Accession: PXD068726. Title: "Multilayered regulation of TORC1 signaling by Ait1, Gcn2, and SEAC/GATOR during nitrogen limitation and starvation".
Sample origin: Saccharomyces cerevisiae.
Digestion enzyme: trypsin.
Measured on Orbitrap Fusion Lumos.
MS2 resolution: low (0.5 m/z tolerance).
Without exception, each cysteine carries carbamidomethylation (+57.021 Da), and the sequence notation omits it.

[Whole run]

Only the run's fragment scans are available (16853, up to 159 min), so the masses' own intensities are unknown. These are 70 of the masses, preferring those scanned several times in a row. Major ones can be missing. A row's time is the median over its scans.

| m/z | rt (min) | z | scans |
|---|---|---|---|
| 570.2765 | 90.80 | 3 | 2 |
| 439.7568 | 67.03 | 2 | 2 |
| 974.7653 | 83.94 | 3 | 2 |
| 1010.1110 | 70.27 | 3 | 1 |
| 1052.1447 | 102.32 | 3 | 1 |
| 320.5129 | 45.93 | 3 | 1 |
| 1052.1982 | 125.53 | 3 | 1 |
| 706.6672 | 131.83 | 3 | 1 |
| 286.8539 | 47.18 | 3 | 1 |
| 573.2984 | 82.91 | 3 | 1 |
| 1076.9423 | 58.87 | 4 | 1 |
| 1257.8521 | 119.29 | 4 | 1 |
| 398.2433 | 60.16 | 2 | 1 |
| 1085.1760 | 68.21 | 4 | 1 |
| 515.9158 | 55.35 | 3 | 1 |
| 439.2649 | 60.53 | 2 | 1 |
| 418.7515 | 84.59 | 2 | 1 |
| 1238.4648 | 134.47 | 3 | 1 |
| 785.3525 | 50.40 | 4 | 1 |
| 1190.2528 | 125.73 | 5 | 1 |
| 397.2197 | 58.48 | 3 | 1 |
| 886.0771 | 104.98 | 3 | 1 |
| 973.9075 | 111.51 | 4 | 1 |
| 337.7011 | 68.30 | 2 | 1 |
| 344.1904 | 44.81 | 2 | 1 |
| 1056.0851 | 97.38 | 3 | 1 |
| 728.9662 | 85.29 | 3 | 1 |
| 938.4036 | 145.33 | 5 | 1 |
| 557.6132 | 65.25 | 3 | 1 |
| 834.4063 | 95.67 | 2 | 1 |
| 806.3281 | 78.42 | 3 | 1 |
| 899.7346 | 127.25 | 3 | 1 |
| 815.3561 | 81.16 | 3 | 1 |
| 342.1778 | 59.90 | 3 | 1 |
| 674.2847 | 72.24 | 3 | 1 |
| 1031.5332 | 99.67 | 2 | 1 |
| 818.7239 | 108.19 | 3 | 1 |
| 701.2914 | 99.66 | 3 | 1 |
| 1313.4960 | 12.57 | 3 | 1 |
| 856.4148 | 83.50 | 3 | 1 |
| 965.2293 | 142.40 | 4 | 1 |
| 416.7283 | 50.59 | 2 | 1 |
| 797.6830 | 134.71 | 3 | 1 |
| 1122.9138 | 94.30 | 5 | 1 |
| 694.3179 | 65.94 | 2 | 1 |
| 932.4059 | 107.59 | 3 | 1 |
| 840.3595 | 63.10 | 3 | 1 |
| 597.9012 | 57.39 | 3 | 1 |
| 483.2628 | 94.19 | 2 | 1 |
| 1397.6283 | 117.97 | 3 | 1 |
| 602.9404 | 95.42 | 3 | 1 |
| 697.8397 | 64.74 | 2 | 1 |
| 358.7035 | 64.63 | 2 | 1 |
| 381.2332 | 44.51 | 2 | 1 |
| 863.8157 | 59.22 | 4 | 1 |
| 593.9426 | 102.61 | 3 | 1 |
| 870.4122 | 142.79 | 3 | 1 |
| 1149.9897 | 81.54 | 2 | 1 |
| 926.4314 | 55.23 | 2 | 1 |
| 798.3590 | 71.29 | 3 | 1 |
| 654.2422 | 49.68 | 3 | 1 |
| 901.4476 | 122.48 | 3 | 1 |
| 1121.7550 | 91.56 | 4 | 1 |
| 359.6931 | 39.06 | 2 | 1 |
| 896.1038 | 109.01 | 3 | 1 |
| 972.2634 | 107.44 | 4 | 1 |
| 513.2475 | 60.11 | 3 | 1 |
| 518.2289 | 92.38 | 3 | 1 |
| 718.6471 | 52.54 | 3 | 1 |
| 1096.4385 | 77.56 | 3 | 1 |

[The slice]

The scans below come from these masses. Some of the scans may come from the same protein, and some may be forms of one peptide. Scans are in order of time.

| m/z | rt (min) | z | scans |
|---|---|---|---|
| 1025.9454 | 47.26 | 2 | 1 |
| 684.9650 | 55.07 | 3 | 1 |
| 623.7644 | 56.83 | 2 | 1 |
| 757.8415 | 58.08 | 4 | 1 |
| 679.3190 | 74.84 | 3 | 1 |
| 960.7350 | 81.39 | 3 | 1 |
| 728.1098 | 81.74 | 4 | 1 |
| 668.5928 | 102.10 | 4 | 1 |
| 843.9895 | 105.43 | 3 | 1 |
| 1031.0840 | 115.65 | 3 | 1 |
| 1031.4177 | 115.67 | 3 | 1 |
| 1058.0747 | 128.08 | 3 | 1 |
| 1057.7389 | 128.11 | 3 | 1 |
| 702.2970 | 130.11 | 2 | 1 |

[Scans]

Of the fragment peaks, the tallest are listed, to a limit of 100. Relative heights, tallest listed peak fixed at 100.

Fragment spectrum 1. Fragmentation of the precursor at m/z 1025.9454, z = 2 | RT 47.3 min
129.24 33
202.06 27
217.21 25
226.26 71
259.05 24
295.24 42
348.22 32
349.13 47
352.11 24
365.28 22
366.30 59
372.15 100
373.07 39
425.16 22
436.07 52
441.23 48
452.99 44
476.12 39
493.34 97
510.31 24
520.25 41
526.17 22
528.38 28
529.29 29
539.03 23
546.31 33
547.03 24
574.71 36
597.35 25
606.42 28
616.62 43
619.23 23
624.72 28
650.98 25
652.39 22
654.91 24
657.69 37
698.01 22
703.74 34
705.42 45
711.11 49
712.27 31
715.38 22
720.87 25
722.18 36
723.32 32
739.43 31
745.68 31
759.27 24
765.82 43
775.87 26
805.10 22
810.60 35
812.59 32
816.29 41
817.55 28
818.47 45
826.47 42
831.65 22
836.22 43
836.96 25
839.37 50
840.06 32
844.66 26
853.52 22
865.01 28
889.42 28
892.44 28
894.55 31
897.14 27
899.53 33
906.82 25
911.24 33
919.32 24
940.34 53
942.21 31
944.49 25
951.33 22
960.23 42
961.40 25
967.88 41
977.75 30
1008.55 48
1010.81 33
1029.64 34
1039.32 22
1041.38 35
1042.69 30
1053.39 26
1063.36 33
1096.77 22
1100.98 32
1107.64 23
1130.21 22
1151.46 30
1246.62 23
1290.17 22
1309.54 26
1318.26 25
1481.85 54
Assignment: NNHSNTAADNATNVSS(+79.97)PQK at M+1
Assignment confidence: 55%
Not ruled out: NNHSNTAADNAT(+79.97)NVSSPQK at M+1 - 40%
Too few site-determining ions to place the modification firmly.
Marked peaks, taking the likeliest candidate:
ion	m/z
b3-NH3	349.13
b3	366.30
y3	372.15
a4	425.16
b4-NH3	436.07
y4-H3PO4	441.23
b4	452.99
y5-H3PO4	528.38
y4	539.03
b12²⁺	606.42
b7-NH3	722.18
b7	739.43
y7	839.37
y17²⁺	911.24
y18-H3PO4²⁺	919.32
y8	940.34
b10	1039.32

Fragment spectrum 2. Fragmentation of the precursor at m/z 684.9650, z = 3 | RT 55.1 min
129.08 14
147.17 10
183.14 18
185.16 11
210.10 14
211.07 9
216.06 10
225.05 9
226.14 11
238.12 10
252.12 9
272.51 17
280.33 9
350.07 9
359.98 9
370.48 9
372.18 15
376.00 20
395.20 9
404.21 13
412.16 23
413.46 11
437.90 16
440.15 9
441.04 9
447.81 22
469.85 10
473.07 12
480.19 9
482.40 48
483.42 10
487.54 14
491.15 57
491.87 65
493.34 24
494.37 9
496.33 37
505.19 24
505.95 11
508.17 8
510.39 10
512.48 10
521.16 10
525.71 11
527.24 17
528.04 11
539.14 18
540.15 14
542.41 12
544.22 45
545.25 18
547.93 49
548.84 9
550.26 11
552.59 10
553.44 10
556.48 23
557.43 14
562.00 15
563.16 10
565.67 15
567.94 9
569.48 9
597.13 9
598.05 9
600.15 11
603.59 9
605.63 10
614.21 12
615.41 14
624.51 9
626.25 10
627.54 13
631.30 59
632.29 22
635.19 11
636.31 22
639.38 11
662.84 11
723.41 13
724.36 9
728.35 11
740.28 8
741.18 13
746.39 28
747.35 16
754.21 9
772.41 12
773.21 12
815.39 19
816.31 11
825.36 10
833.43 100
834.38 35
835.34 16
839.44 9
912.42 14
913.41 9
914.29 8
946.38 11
Assignment: SSQHSSGTAS(+79.97)PISDSPASNR
Assignment confidence: 80%
Not ruled out: SSQHSS(+79.97)GTASPISDSPASNR - 5%; SSQHS(+79.97)SGTASPISDSPASNR - 5%
Too few site-determining ions to place the modification firmly.
Marked peaks, taking the likeliest candidate:
ion	m/z
b4	440.15
b5	527.24
y5	544.22
y5 13C	545.25
b6	614.21
y6	631.30
y6 13C	632.29
b14-H3PO4²⁺	662.84
y7-H2O	728.35
y7	746.39
y7 13C	747.35
b8	772.41
y8-H2O or a9	815.39
b9-H2O	825.36
y8	833.43
y8 13C	834.38
b17²⁺	839.44
b10-H3PO4	912.42
b10-H3PO4 13C	913.41
y9	946.38

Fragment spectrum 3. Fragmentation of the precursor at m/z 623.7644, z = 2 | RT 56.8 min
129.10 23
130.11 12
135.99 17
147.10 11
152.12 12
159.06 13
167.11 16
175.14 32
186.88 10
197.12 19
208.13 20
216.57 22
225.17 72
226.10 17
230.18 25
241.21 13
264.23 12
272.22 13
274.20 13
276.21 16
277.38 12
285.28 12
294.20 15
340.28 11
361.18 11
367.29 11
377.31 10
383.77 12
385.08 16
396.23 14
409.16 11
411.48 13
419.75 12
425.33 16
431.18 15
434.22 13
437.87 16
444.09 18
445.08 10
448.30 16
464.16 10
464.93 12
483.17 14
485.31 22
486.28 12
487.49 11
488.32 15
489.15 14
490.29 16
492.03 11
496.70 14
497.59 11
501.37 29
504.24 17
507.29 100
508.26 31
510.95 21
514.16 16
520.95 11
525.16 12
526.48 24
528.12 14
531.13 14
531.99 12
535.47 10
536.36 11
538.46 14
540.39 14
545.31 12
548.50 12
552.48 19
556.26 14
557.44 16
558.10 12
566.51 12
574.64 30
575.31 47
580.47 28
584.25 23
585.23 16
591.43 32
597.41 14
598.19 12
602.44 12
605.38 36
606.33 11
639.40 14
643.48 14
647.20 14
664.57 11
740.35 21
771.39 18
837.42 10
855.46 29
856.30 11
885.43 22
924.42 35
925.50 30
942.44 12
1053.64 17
Assignment: SHS(+79.97)DTTLSYR
Assignment confidence: 98%
Marked peaks:
ion	m/z
y1	175.14
a2	197.12
b2	225.17
b3-H3PO4	294.20
b4-H3PO4	409.16
y3	425.33
b4	507.29
b4 13C	508.26
y4	538.46
precursor-H3PO4²⁺	574.64
y9²⁺	580.47
y5	639.40
y6	740.35
y7-H2O	837.42
y7	855.46
y7 13C	856.30
y8-H3PO4	924.42

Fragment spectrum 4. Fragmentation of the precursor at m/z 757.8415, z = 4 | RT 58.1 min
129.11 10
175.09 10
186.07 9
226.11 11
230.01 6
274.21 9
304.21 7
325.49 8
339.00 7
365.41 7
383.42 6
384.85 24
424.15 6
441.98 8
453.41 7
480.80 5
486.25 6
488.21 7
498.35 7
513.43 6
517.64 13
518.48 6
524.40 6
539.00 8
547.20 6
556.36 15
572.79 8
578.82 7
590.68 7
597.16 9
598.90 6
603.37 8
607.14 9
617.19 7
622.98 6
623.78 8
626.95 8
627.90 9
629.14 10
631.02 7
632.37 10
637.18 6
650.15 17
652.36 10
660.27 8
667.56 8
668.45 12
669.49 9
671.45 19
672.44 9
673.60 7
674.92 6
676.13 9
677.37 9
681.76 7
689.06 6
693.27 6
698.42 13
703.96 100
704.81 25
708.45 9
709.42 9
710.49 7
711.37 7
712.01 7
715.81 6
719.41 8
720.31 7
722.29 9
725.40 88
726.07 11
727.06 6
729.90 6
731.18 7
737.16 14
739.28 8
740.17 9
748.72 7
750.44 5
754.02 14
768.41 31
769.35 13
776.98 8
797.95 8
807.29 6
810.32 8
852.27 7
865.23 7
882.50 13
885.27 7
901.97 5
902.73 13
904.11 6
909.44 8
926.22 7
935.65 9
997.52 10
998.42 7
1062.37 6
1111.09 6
Assignment: NNHSNTAADNATNVSS(+79.97)PQKDNPPNGEVR
Assignment confidence: 70%
Not ruled out: NNHSNTAADNATNVS(+79.97)SPQKDNPPNGEVR - 25%
Too few site-determining ions to place the modification firmly.
Marked peaks, taking the likeliest candidate:
ion	m/z
y1	175.09
y2	274.21
y7²⁺	384.85
y8²⁺	441.98
b6	668.45
y6	671.45
y6 13C	672.44
y12²⁺	676.13
b14-H2O²⁺	703.96
b7-NH3	722.29
b7	739.28
y7-H2O	750.44
y7	768.41
y7 13C	769.35
b8	810.32
y8	882.50
y16²⁺	909.44
y9	997.52
y9 13C	998.42

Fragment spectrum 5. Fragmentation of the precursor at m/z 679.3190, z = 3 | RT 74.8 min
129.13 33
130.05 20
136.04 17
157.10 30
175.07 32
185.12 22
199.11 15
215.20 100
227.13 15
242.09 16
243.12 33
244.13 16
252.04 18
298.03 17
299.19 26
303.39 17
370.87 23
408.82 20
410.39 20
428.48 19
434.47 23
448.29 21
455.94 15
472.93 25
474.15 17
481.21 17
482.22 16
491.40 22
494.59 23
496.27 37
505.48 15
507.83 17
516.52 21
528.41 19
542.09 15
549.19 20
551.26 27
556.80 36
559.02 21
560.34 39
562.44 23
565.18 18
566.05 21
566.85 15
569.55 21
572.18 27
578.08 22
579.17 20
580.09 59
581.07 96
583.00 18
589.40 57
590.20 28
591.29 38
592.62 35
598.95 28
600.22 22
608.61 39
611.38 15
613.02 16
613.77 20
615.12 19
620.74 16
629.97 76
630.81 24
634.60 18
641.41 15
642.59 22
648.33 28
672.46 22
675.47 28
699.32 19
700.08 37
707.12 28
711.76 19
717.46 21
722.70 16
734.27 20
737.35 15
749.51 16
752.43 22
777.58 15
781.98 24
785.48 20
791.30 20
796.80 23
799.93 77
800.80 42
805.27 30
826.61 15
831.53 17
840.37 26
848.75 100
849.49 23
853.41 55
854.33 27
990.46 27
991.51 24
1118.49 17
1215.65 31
Assignment: IEPSNIS(+79.97)PQHTYSNNVR
Assignment confidence: 98%
Marked peaks:
ion	m/z
imm(Y)	136.04
y1-H2O	157.10
y1	175.07
a2	215.20
b2	243.12
y5	589.40
y5 13C	590.20
b10²⁺	592.62
y10²⁺	608.61
b12-H3PO4²⁺	675.47
y6	752.43
y14-H3PO4²⁺	799.93
y13²⁺	805.27
y14²⁺	848.75
y7	853.41
y7 13C	854.33
y8	990.46
y9	1118.49
y10	1215.65

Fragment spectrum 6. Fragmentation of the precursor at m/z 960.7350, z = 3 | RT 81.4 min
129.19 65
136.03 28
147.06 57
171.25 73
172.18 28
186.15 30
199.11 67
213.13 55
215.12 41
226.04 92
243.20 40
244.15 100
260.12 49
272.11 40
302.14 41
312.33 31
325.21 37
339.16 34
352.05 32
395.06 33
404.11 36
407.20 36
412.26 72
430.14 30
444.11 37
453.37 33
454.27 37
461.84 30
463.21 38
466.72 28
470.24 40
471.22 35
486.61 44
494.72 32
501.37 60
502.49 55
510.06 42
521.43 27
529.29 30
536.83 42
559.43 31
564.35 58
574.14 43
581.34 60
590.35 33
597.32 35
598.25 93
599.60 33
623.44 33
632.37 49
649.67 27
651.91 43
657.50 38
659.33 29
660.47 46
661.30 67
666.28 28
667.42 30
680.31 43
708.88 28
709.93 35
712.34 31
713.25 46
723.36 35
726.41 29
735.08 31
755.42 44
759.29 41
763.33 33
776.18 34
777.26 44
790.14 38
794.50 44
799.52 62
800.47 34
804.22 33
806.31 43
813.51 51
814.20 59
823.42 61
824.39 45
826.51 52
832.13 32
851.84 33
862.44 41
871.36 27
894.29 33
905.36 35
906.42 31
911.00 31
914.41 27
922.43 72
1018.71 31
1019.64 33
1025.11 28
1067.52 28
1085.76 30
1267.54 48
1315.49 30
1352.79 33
Assignment: KLNNQPQVETEANEES(+79.97)DDANS(+79.97)M(+15.99)IK
Assignment confidence: 75%
Not ruled out: KLNNQPQVET(+79.97)EANEESDDANS(+79.97)M(+15.99)IK - 20%
Too few site-determining ions to place the modification firmly.
Marked peaks, taking the likeliest candidate:
ion	m/z
y1	147.06
y2	260.12
y3	407.20
b7²⁺	412.26
b8²⁺	461.84
b4	470.24
y4	574.14
b5	598.25
y6-H3PO4	661.30
a6	667.42
y6	759.29
b7	823.42
b8	922.43

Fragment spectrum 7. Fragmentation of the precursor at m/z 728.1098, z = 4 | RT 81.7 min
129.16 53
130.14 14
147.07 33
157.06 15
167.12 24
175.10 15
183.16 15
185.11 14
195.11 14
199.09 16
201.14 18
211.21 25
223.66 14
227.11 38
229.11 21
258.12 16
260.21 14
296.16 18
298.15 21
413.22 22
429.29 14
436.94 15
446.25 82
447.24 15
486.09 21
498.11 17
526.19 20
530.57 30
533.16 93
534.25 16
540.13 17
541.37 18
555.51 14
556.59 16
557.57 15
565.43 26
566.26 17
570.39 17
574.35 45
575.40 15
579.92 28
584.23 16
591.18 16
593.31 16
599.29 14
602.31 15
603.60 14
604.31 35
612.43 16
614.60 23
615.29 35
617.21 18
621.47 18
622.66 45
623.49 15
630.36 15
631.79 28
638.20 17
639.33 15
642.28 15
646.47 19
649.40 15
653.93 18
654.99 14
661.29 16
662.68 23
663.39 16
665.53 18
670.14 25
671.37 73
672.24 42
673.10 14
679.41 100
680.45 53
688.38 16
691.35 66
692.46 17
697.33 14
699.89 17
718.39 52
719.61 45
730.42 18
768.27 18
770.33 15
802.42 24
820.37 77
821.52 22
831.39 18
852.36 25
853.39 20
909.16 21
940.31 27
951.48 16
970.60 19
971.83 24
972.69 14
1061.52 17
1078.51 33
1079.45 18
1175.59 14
Assignment: KQTATSIGNS(+79.97)PVTAKPEDAIESASPSSR
Assignment confidence: 80%
Not ruled out: KQTATSIGNSPVT(+79.97)AKPEDAIESASPSSR - 10%
Too few site-determining ions to place the modification firmly.
Marked peaks, taking the likeliest candidate:
ion	m/z
b2²⁺	129.16
y1	175.10
b4	429.29
y4	446.25
y4 13C	447.24
y5	533.16
b6-H2O	599.29
y6	604.31
y7	691.35
y7 13C	692.46
b7	730.42
y8-H2O	802.42
y8	820.37
y8 13C	821.52
b16²⁺	831.39
b10-H3PO4	970.60

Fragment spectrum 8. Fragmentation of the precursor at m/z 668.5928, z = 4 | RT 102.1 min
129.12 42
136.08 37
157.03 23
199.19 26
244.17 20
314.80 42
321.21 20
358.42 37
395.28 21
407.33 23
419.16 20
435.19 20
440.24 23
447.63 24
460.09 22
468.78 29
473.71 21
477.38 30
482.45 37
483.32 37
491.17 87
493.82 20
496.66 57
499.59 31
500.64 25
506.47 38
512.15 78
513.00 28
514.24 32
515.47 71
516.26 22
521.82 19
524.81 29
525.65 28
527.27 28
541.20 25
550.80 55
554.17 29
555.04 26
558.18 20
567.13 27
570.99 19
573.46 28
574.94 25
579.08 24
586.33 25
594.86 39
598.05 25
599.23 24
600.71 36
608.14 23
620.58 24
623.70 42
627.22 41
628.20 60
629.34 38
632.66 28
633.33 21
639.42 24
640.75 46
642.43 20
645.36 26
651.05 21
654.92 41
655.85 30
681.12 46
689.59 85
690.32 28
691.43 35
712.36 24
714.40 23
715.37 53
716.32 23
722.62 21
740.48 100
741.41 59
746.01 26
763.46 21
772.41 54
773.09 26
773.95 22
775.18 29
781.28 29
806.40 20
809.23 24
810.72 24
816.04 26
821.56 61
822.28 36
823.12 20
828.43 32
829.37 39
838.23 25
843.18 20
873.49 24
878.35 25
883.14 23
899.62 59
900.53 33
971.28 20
Assignment: DREILLHNGPYS(+79.97)PSLALSHGLSSK
Assignment confidence: 80%
Not ruled out: DREILLHNGPYSPS(+79.97)LALSHGLSSK - 10%; DREILLHNGPY(+79.97)SPSLALSHGLSSK - 5%
Too few site-determining ions to place the modification firmly.
Marked peaks, taking the likeliest candidate:
ion	m/z
y1-H2O	129.12
imm(Y)	136.08
a2	244.17
y3	321.21
y5	491.17
b4	514.24
b9²⁺ or b13³⁺	524.81
b10²⁺	573.46
b5	627.22
y6	628.20
b11²⁺	654.92
b12-H3PO4²⁺	689.59
y7	715.37
y7 13C	716.32
b6	740.48
b6 13C	741.41
y8	828.43
b16-H3PO4²⁺	873.49
y9	899.62
y9 13C	900.53

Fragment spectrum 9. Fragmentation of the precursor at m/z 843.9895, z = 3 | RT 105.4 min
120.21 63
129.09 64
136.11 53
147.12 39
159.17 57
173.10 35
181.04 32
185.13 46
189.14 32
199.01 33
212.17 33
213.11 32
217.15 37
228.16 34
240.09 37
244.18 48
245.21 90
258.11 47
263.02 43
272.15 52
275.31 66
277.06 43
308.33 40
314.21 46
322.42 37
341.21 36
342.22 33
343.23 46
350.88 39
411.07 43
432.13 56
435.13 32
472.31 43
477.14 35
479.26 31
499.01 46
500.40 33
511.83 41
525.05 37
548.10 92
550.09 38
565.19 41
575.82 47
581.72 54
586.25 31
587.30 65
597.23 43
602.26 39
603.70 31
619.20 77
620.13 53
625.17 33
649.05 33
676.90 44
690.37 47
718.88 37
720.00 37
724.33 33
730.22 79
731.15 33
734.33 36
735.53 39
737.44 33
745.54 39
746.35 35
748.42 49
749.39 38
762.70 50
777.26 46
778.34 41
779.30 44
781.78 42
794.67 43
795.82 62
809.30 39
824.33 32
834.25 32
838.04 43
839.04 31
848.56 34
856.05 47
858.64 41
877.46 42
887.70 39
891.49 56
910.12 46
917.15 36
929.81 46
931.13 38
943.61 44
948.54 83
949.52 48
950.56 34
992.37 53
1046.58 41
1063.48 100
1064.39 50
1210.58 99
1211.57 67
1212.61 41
Assignment: ESDEDS(+79.97)DADEFFDAEEAASDKK
Assignment confidence: 75%
Not ruled out: ES(+79.97)DEDSDADEFFDAEEAASDKK - 25%
Too few site-determining ions to place the modification firmly.
Marked peaks, taking the likeliest candidate:
ion	m/z
imm(F)	120.21
y1	147.12
a2	189.14
b2	217.15
y2	275.31
y4	477.14
y6	619.20
b12²⁺	734.33
y7	748.42
y8	877.46
y9	948.54
y9 13C	949.52
y10	1063.48
y10 13C	1064.39
y11	1210.58
y11 13C	1211.57

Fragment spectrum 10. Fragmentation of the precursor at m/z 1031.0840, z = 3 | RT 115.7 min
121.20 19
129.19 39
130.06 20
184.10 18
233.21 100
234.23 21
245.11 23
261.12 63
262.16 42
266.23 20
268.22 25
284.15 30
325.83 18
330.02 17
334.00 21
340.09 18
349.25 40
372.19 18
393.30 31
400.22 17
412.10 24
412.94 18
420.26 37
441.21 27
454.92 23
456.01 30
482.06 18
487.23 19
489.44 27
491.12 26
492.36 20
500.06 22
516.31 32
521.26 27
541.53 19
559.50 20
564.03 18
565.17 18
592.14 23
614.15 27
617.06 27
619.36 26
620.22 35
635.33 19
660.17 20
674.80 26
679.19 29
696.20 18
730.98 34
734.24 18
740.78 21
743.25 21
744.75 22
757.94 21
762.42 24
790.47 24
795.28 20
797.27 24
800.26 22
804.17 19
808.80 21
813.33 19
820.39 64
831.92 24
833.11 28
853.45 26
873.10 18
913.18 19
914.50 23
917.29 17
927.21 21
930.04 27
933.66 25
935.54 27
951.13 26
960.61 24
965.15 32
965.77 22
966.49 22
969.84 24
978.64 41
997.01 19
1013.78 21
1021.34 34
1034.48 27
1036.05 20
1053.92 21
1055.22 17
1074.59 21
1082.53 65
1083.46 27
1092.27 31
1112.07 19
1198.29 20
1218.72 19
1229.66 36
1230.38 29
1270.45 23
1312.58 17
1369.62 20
Assignment: FIEAT(+79.97)KESDEDSDADEFFDAEEAASDK
Assignment confidence: 40%
Not ruled out: FIEATKES(+79.97)DEDSDADEFFDAEEAASDK - 35%; FIEATKESDEDS(+79.97)DADEFFDAEEAASDK - 10%
Too few site-determining ions to place the modification firmly.
Marked peaks, taking the likeliest candidate:
ion	m/z
y1-H2O	129.19
a2	233.21
b2	261.12
y3	349.25
b3-H2O	372.19
y4	420.26
y5	491.12
y6	620.22
y8	820.39
y9	935.54
y10	1082.53
y11	1229.66
b10	1230.38

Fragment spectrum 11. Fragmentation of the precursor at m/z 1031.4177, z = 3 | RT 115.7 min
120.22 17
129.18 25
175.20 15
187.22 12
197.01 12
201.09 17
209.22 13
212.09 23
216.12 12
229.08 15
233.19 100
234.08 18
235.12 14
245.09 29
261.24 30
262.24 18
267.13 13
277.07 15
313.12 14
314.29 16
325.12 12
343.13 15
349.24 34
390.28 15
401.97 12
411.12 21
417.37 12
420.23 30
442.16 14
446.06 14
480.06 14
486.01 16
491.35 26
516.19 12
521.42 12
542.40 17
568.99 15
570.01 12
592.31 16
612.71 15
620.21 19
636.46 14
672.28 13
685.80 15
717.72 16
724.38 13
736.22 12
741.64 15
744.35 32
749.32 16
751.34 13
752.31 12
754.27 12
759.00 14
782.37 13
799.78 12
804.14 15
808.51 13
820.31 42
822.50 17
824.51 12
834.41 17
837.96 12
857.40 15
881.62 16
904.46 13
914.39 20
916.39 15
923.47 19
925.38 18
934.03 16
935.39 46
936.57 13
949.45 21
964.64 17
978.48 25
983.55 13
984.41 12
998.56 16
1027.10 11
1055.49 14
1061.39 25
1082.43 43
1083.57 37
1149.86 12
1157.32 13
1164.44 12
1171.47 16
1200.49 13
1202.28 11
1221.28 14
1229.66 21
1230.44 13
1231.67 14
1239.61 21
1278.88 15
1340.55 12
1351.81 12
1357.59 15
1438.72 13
Assignment: FIEAT(+79.97)KESDEDSDADEFFDAEEAASDK at M+1
Assignment confidence: 55%
Not ruled out: FIEATKES(+79.97)DEDSDADEFFDAEEAASDK at M+1 - 40%
Too few site-determining ions to place the modification firmly.
Marked peaks, taking the likeliest candidate:
ion	m/z
y1-H2O	129.18
a2	233.19
b2	261.24
y3	349.24
b3	390.28
y4	420.23
y5	491.35
y6	620.21
y7	749.32
y8	820.31
y9	935.39
y9 13C	936.57
precursor-H3PO4³⁺	998.56
y10	1082.43
y10 13C	1083.57
y11	1229.66
y24²⁺	1351.81

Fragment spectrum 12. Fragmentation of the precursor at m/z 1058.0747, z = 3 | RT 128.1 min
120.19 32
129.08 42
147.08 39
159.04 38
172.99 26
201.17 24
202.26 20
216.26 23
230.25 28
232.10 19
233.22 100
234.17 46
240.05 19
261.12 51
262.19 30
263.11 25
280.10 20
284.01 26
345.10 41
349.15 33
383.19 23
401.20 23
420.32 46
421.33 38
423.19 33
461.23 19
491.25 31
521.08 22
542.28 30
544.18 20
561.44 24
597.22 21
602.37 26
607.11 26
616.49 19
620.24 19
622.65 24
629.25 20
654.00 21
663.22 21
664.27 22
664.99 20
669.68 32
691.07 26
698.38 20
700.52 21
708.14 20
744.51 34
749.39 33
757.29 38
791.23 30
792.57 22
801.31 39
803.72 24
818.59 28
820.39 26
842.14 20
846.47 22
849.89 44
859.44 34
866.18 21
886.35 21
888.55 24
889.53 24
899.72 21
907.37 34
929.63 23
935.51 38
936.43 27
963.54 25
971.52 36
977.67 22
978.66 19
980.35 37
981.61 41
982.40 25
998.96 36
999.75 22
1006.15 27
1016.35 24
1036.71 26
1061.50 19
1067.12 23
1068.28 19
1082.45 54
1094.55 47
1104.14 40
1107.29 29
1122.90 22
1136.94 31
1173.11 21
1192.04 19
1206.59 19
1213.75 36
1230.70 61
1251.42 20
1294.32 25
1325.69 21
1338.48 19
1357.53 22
Assignment: FIEAT(+79.97)KES(+79.97)DEDSDADEFFDAEEAASDK at M+1
Assignment confidence: 55%
Not ruled out: FIEAT(+79.97)KESDEDS(+79.97)DADEFFDAEEAASDK at M+1 - 30%; FIEATKES(+79.97)DEDS(+79.97)DADEFFDAEEAASDK at M+1 - 10%
Too few site-determining ions to place the modification firmly.
Marked peaks, taking the likeliest candidate:
ion	m/z
imm(F)	120.19
y1-H2O	129.08
y1	147.08
a2	233.22
b2	261.12
y3	349.15
b7-H3PO4²⁺	401.20
y4	420.32
b4	461.23
y5	491.25
b5-H3PO4	544.18
y6	620.24
b11-H3PO4²⁺	664.27
y7	749.39
y8	820.39
b14²⁺	849.89
b15²⁺	907.37
y9	935.51
y9 13C	936.43
y10	1082.45
y20²⁺	1136.94

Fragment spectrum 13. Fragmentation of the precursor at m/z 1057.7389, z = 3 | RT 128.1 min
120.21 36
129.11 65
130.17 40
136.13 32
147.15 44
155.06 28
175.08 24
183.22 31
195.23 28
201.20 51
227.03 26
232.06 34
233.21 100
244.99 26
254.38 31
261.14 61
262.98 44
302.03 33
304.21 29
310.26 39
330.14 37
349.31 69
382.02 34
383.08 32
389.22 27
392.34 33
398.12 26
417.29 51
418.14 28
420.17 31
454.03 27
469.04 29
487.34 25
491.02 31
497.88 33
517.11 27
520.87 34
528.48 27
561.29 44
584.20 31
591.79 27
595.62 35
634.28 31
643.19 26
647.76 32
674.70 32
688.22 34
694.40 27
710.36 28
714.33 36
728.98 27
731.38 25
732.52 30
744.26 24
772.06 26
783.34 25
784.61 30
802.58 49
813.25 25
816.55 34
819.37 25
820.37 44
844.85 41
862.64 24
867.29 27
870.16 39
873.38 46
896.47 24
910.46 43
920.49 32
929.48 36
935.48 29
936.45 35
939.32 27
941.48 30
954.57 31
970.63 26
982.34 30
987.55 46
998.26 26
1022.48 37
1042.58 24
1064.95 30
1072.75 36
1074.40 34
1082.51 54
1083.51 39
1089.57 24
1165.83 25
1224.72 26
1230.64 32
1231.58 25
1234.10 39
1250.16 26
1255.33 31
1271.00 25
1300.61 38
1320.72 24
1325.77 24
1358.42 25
Assignment: FIEATKES(+79.97)DEDS(+79.97)DADEFFDAEEAASDK
Assignment confidence: 45%
Not ruled out: FIEAT(+79.97)KES(+79.97)DEDSDADEFFDAEEAASDK - 30%; FIEAT(+79.97)KESDEDS(+79.97)DADEFFDAEEAASDK - 15%
Too few site-determining ions to place the modification firmly.
Marked peaks, taking the likeliest candidate:
ion	m/z
imm(F)	120.21
y1-H2O	129.11
y1	147.15
y3²⁺	175.08
a2	233.21
b2	261.14
y3	349.31
y4	420.17
y7-H2O	731.38
b7	819.37
y8	820.37
y9	935.48
y10	1082.51
y10 13C	1083.51
b10	1230.64
b10 13C	1231.58

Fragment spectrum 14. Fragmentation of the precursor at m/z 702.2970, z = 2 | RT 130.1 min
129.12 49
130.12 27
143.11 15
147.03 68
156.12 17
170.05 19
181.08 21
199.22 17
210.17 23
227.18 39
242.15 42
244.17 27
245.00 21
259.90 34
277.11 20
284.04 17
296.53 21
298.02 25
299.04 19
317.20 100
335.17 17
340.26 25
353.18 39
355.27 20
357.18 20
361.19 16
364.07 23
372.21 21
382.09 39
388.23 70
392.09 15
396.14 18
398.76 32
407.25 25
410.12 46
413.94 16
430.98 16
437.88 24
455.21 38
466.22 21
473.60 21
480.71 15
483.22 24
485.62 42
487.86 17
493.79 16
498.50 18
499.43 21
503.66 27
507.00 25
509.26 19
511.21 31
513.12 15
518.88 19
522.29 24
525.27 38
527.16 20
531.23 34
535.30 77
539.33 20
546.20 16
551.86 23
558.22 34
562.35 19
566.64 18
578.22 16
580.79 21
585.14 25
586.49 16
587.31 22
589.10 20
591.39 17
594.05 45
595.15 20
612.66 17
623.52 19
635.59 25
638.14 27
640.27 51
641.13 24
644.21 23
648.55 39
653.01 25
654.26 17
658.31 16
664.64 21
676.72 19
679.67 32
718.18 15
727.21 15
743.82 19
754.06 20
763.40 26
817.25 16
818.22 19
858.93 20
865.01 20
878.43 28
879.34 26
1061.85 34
Assignment: unidentified

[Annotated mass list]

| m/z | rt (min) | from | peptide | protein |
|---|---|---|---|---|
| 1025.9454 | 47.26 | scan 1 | NNHSNTAADNATNVSS(+79.97)PQK at M+1 (site uncertain) | SCD5 |
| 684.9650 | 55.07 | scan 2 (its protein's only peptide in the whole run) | SSQHSSGTAS(+79.97)PISDSPASNR (site uncertain) | NNK1 (rests on one peptide) |
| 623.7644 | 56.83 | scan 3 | SHS(+79.97)DTTLSYR | SCD5 |
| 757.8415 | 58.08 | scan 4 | NNHSNTAADNATNVSS(+79.97)PQKDNPPNGEVR (site uncertain) | SCD5 |
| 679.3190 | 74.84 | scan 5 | IEPSNIS(+79.97)PQHTYSNNVR | SCD5 |
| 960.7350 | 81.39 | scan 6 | KLNNQPQVETEANEES(+79.97)DDANS(+79.97)M(+15.99)IK (site uncertain) | SWH1 |
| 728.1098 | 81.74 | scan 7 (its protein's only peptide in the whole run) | KQTATSIGNS(+79.97)PVTAKPEDAIESASPSSR (site uncertain) | MST27 (or a close relative) (rests on one peptide) |
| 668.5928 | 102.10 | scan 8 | DREILLHNGPYS(+79.97)PSLALSHGLSSK (site uncertain) | SWH1 |
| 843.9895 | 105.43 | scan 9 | ESDEDS(+79.97)DADEFFDAEEAASDKK (site uncertain) | SWH1 |
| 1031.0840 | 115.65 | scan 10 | FIEAT(+79.97)KESDEDSDADEFFDAEEAASDK (site uncertain) | SWH1 |
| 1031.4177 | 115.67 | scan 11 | FIEAT(+79.97)KESDEDSDADEFFDAEEAASDK at M+1 (site uncertain) | SWH1 |
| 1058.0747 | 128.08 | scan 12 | FIEAT(+79.97)KES(+79.97)DEDSDADEFFDAEEAASDK at M+1 (site uncertain) | SWH1 |
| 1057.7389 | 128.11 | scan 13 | FIEATKES(+79.97)DEDS(+79.97)DADEFFDAEEAASDK (site uncertain) | SWH1 |
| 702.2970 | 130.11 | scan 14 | no label | - |

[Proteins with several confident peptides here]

- Scans 1, 3, 4 and 5: 4 peptides of Protein SCD5 (SCD5, P34758). These scans cover residues 55-92 and 558-574 of its 872 residues.
- Scans 6, 8, 9, 10, 11, 12 and 13: 4 peptides of Oxysterol-binding protein homolog 1 (SWH1, P35845). These scans cover residues 383-406, 663-686 and 701-728 of its 1188 residues.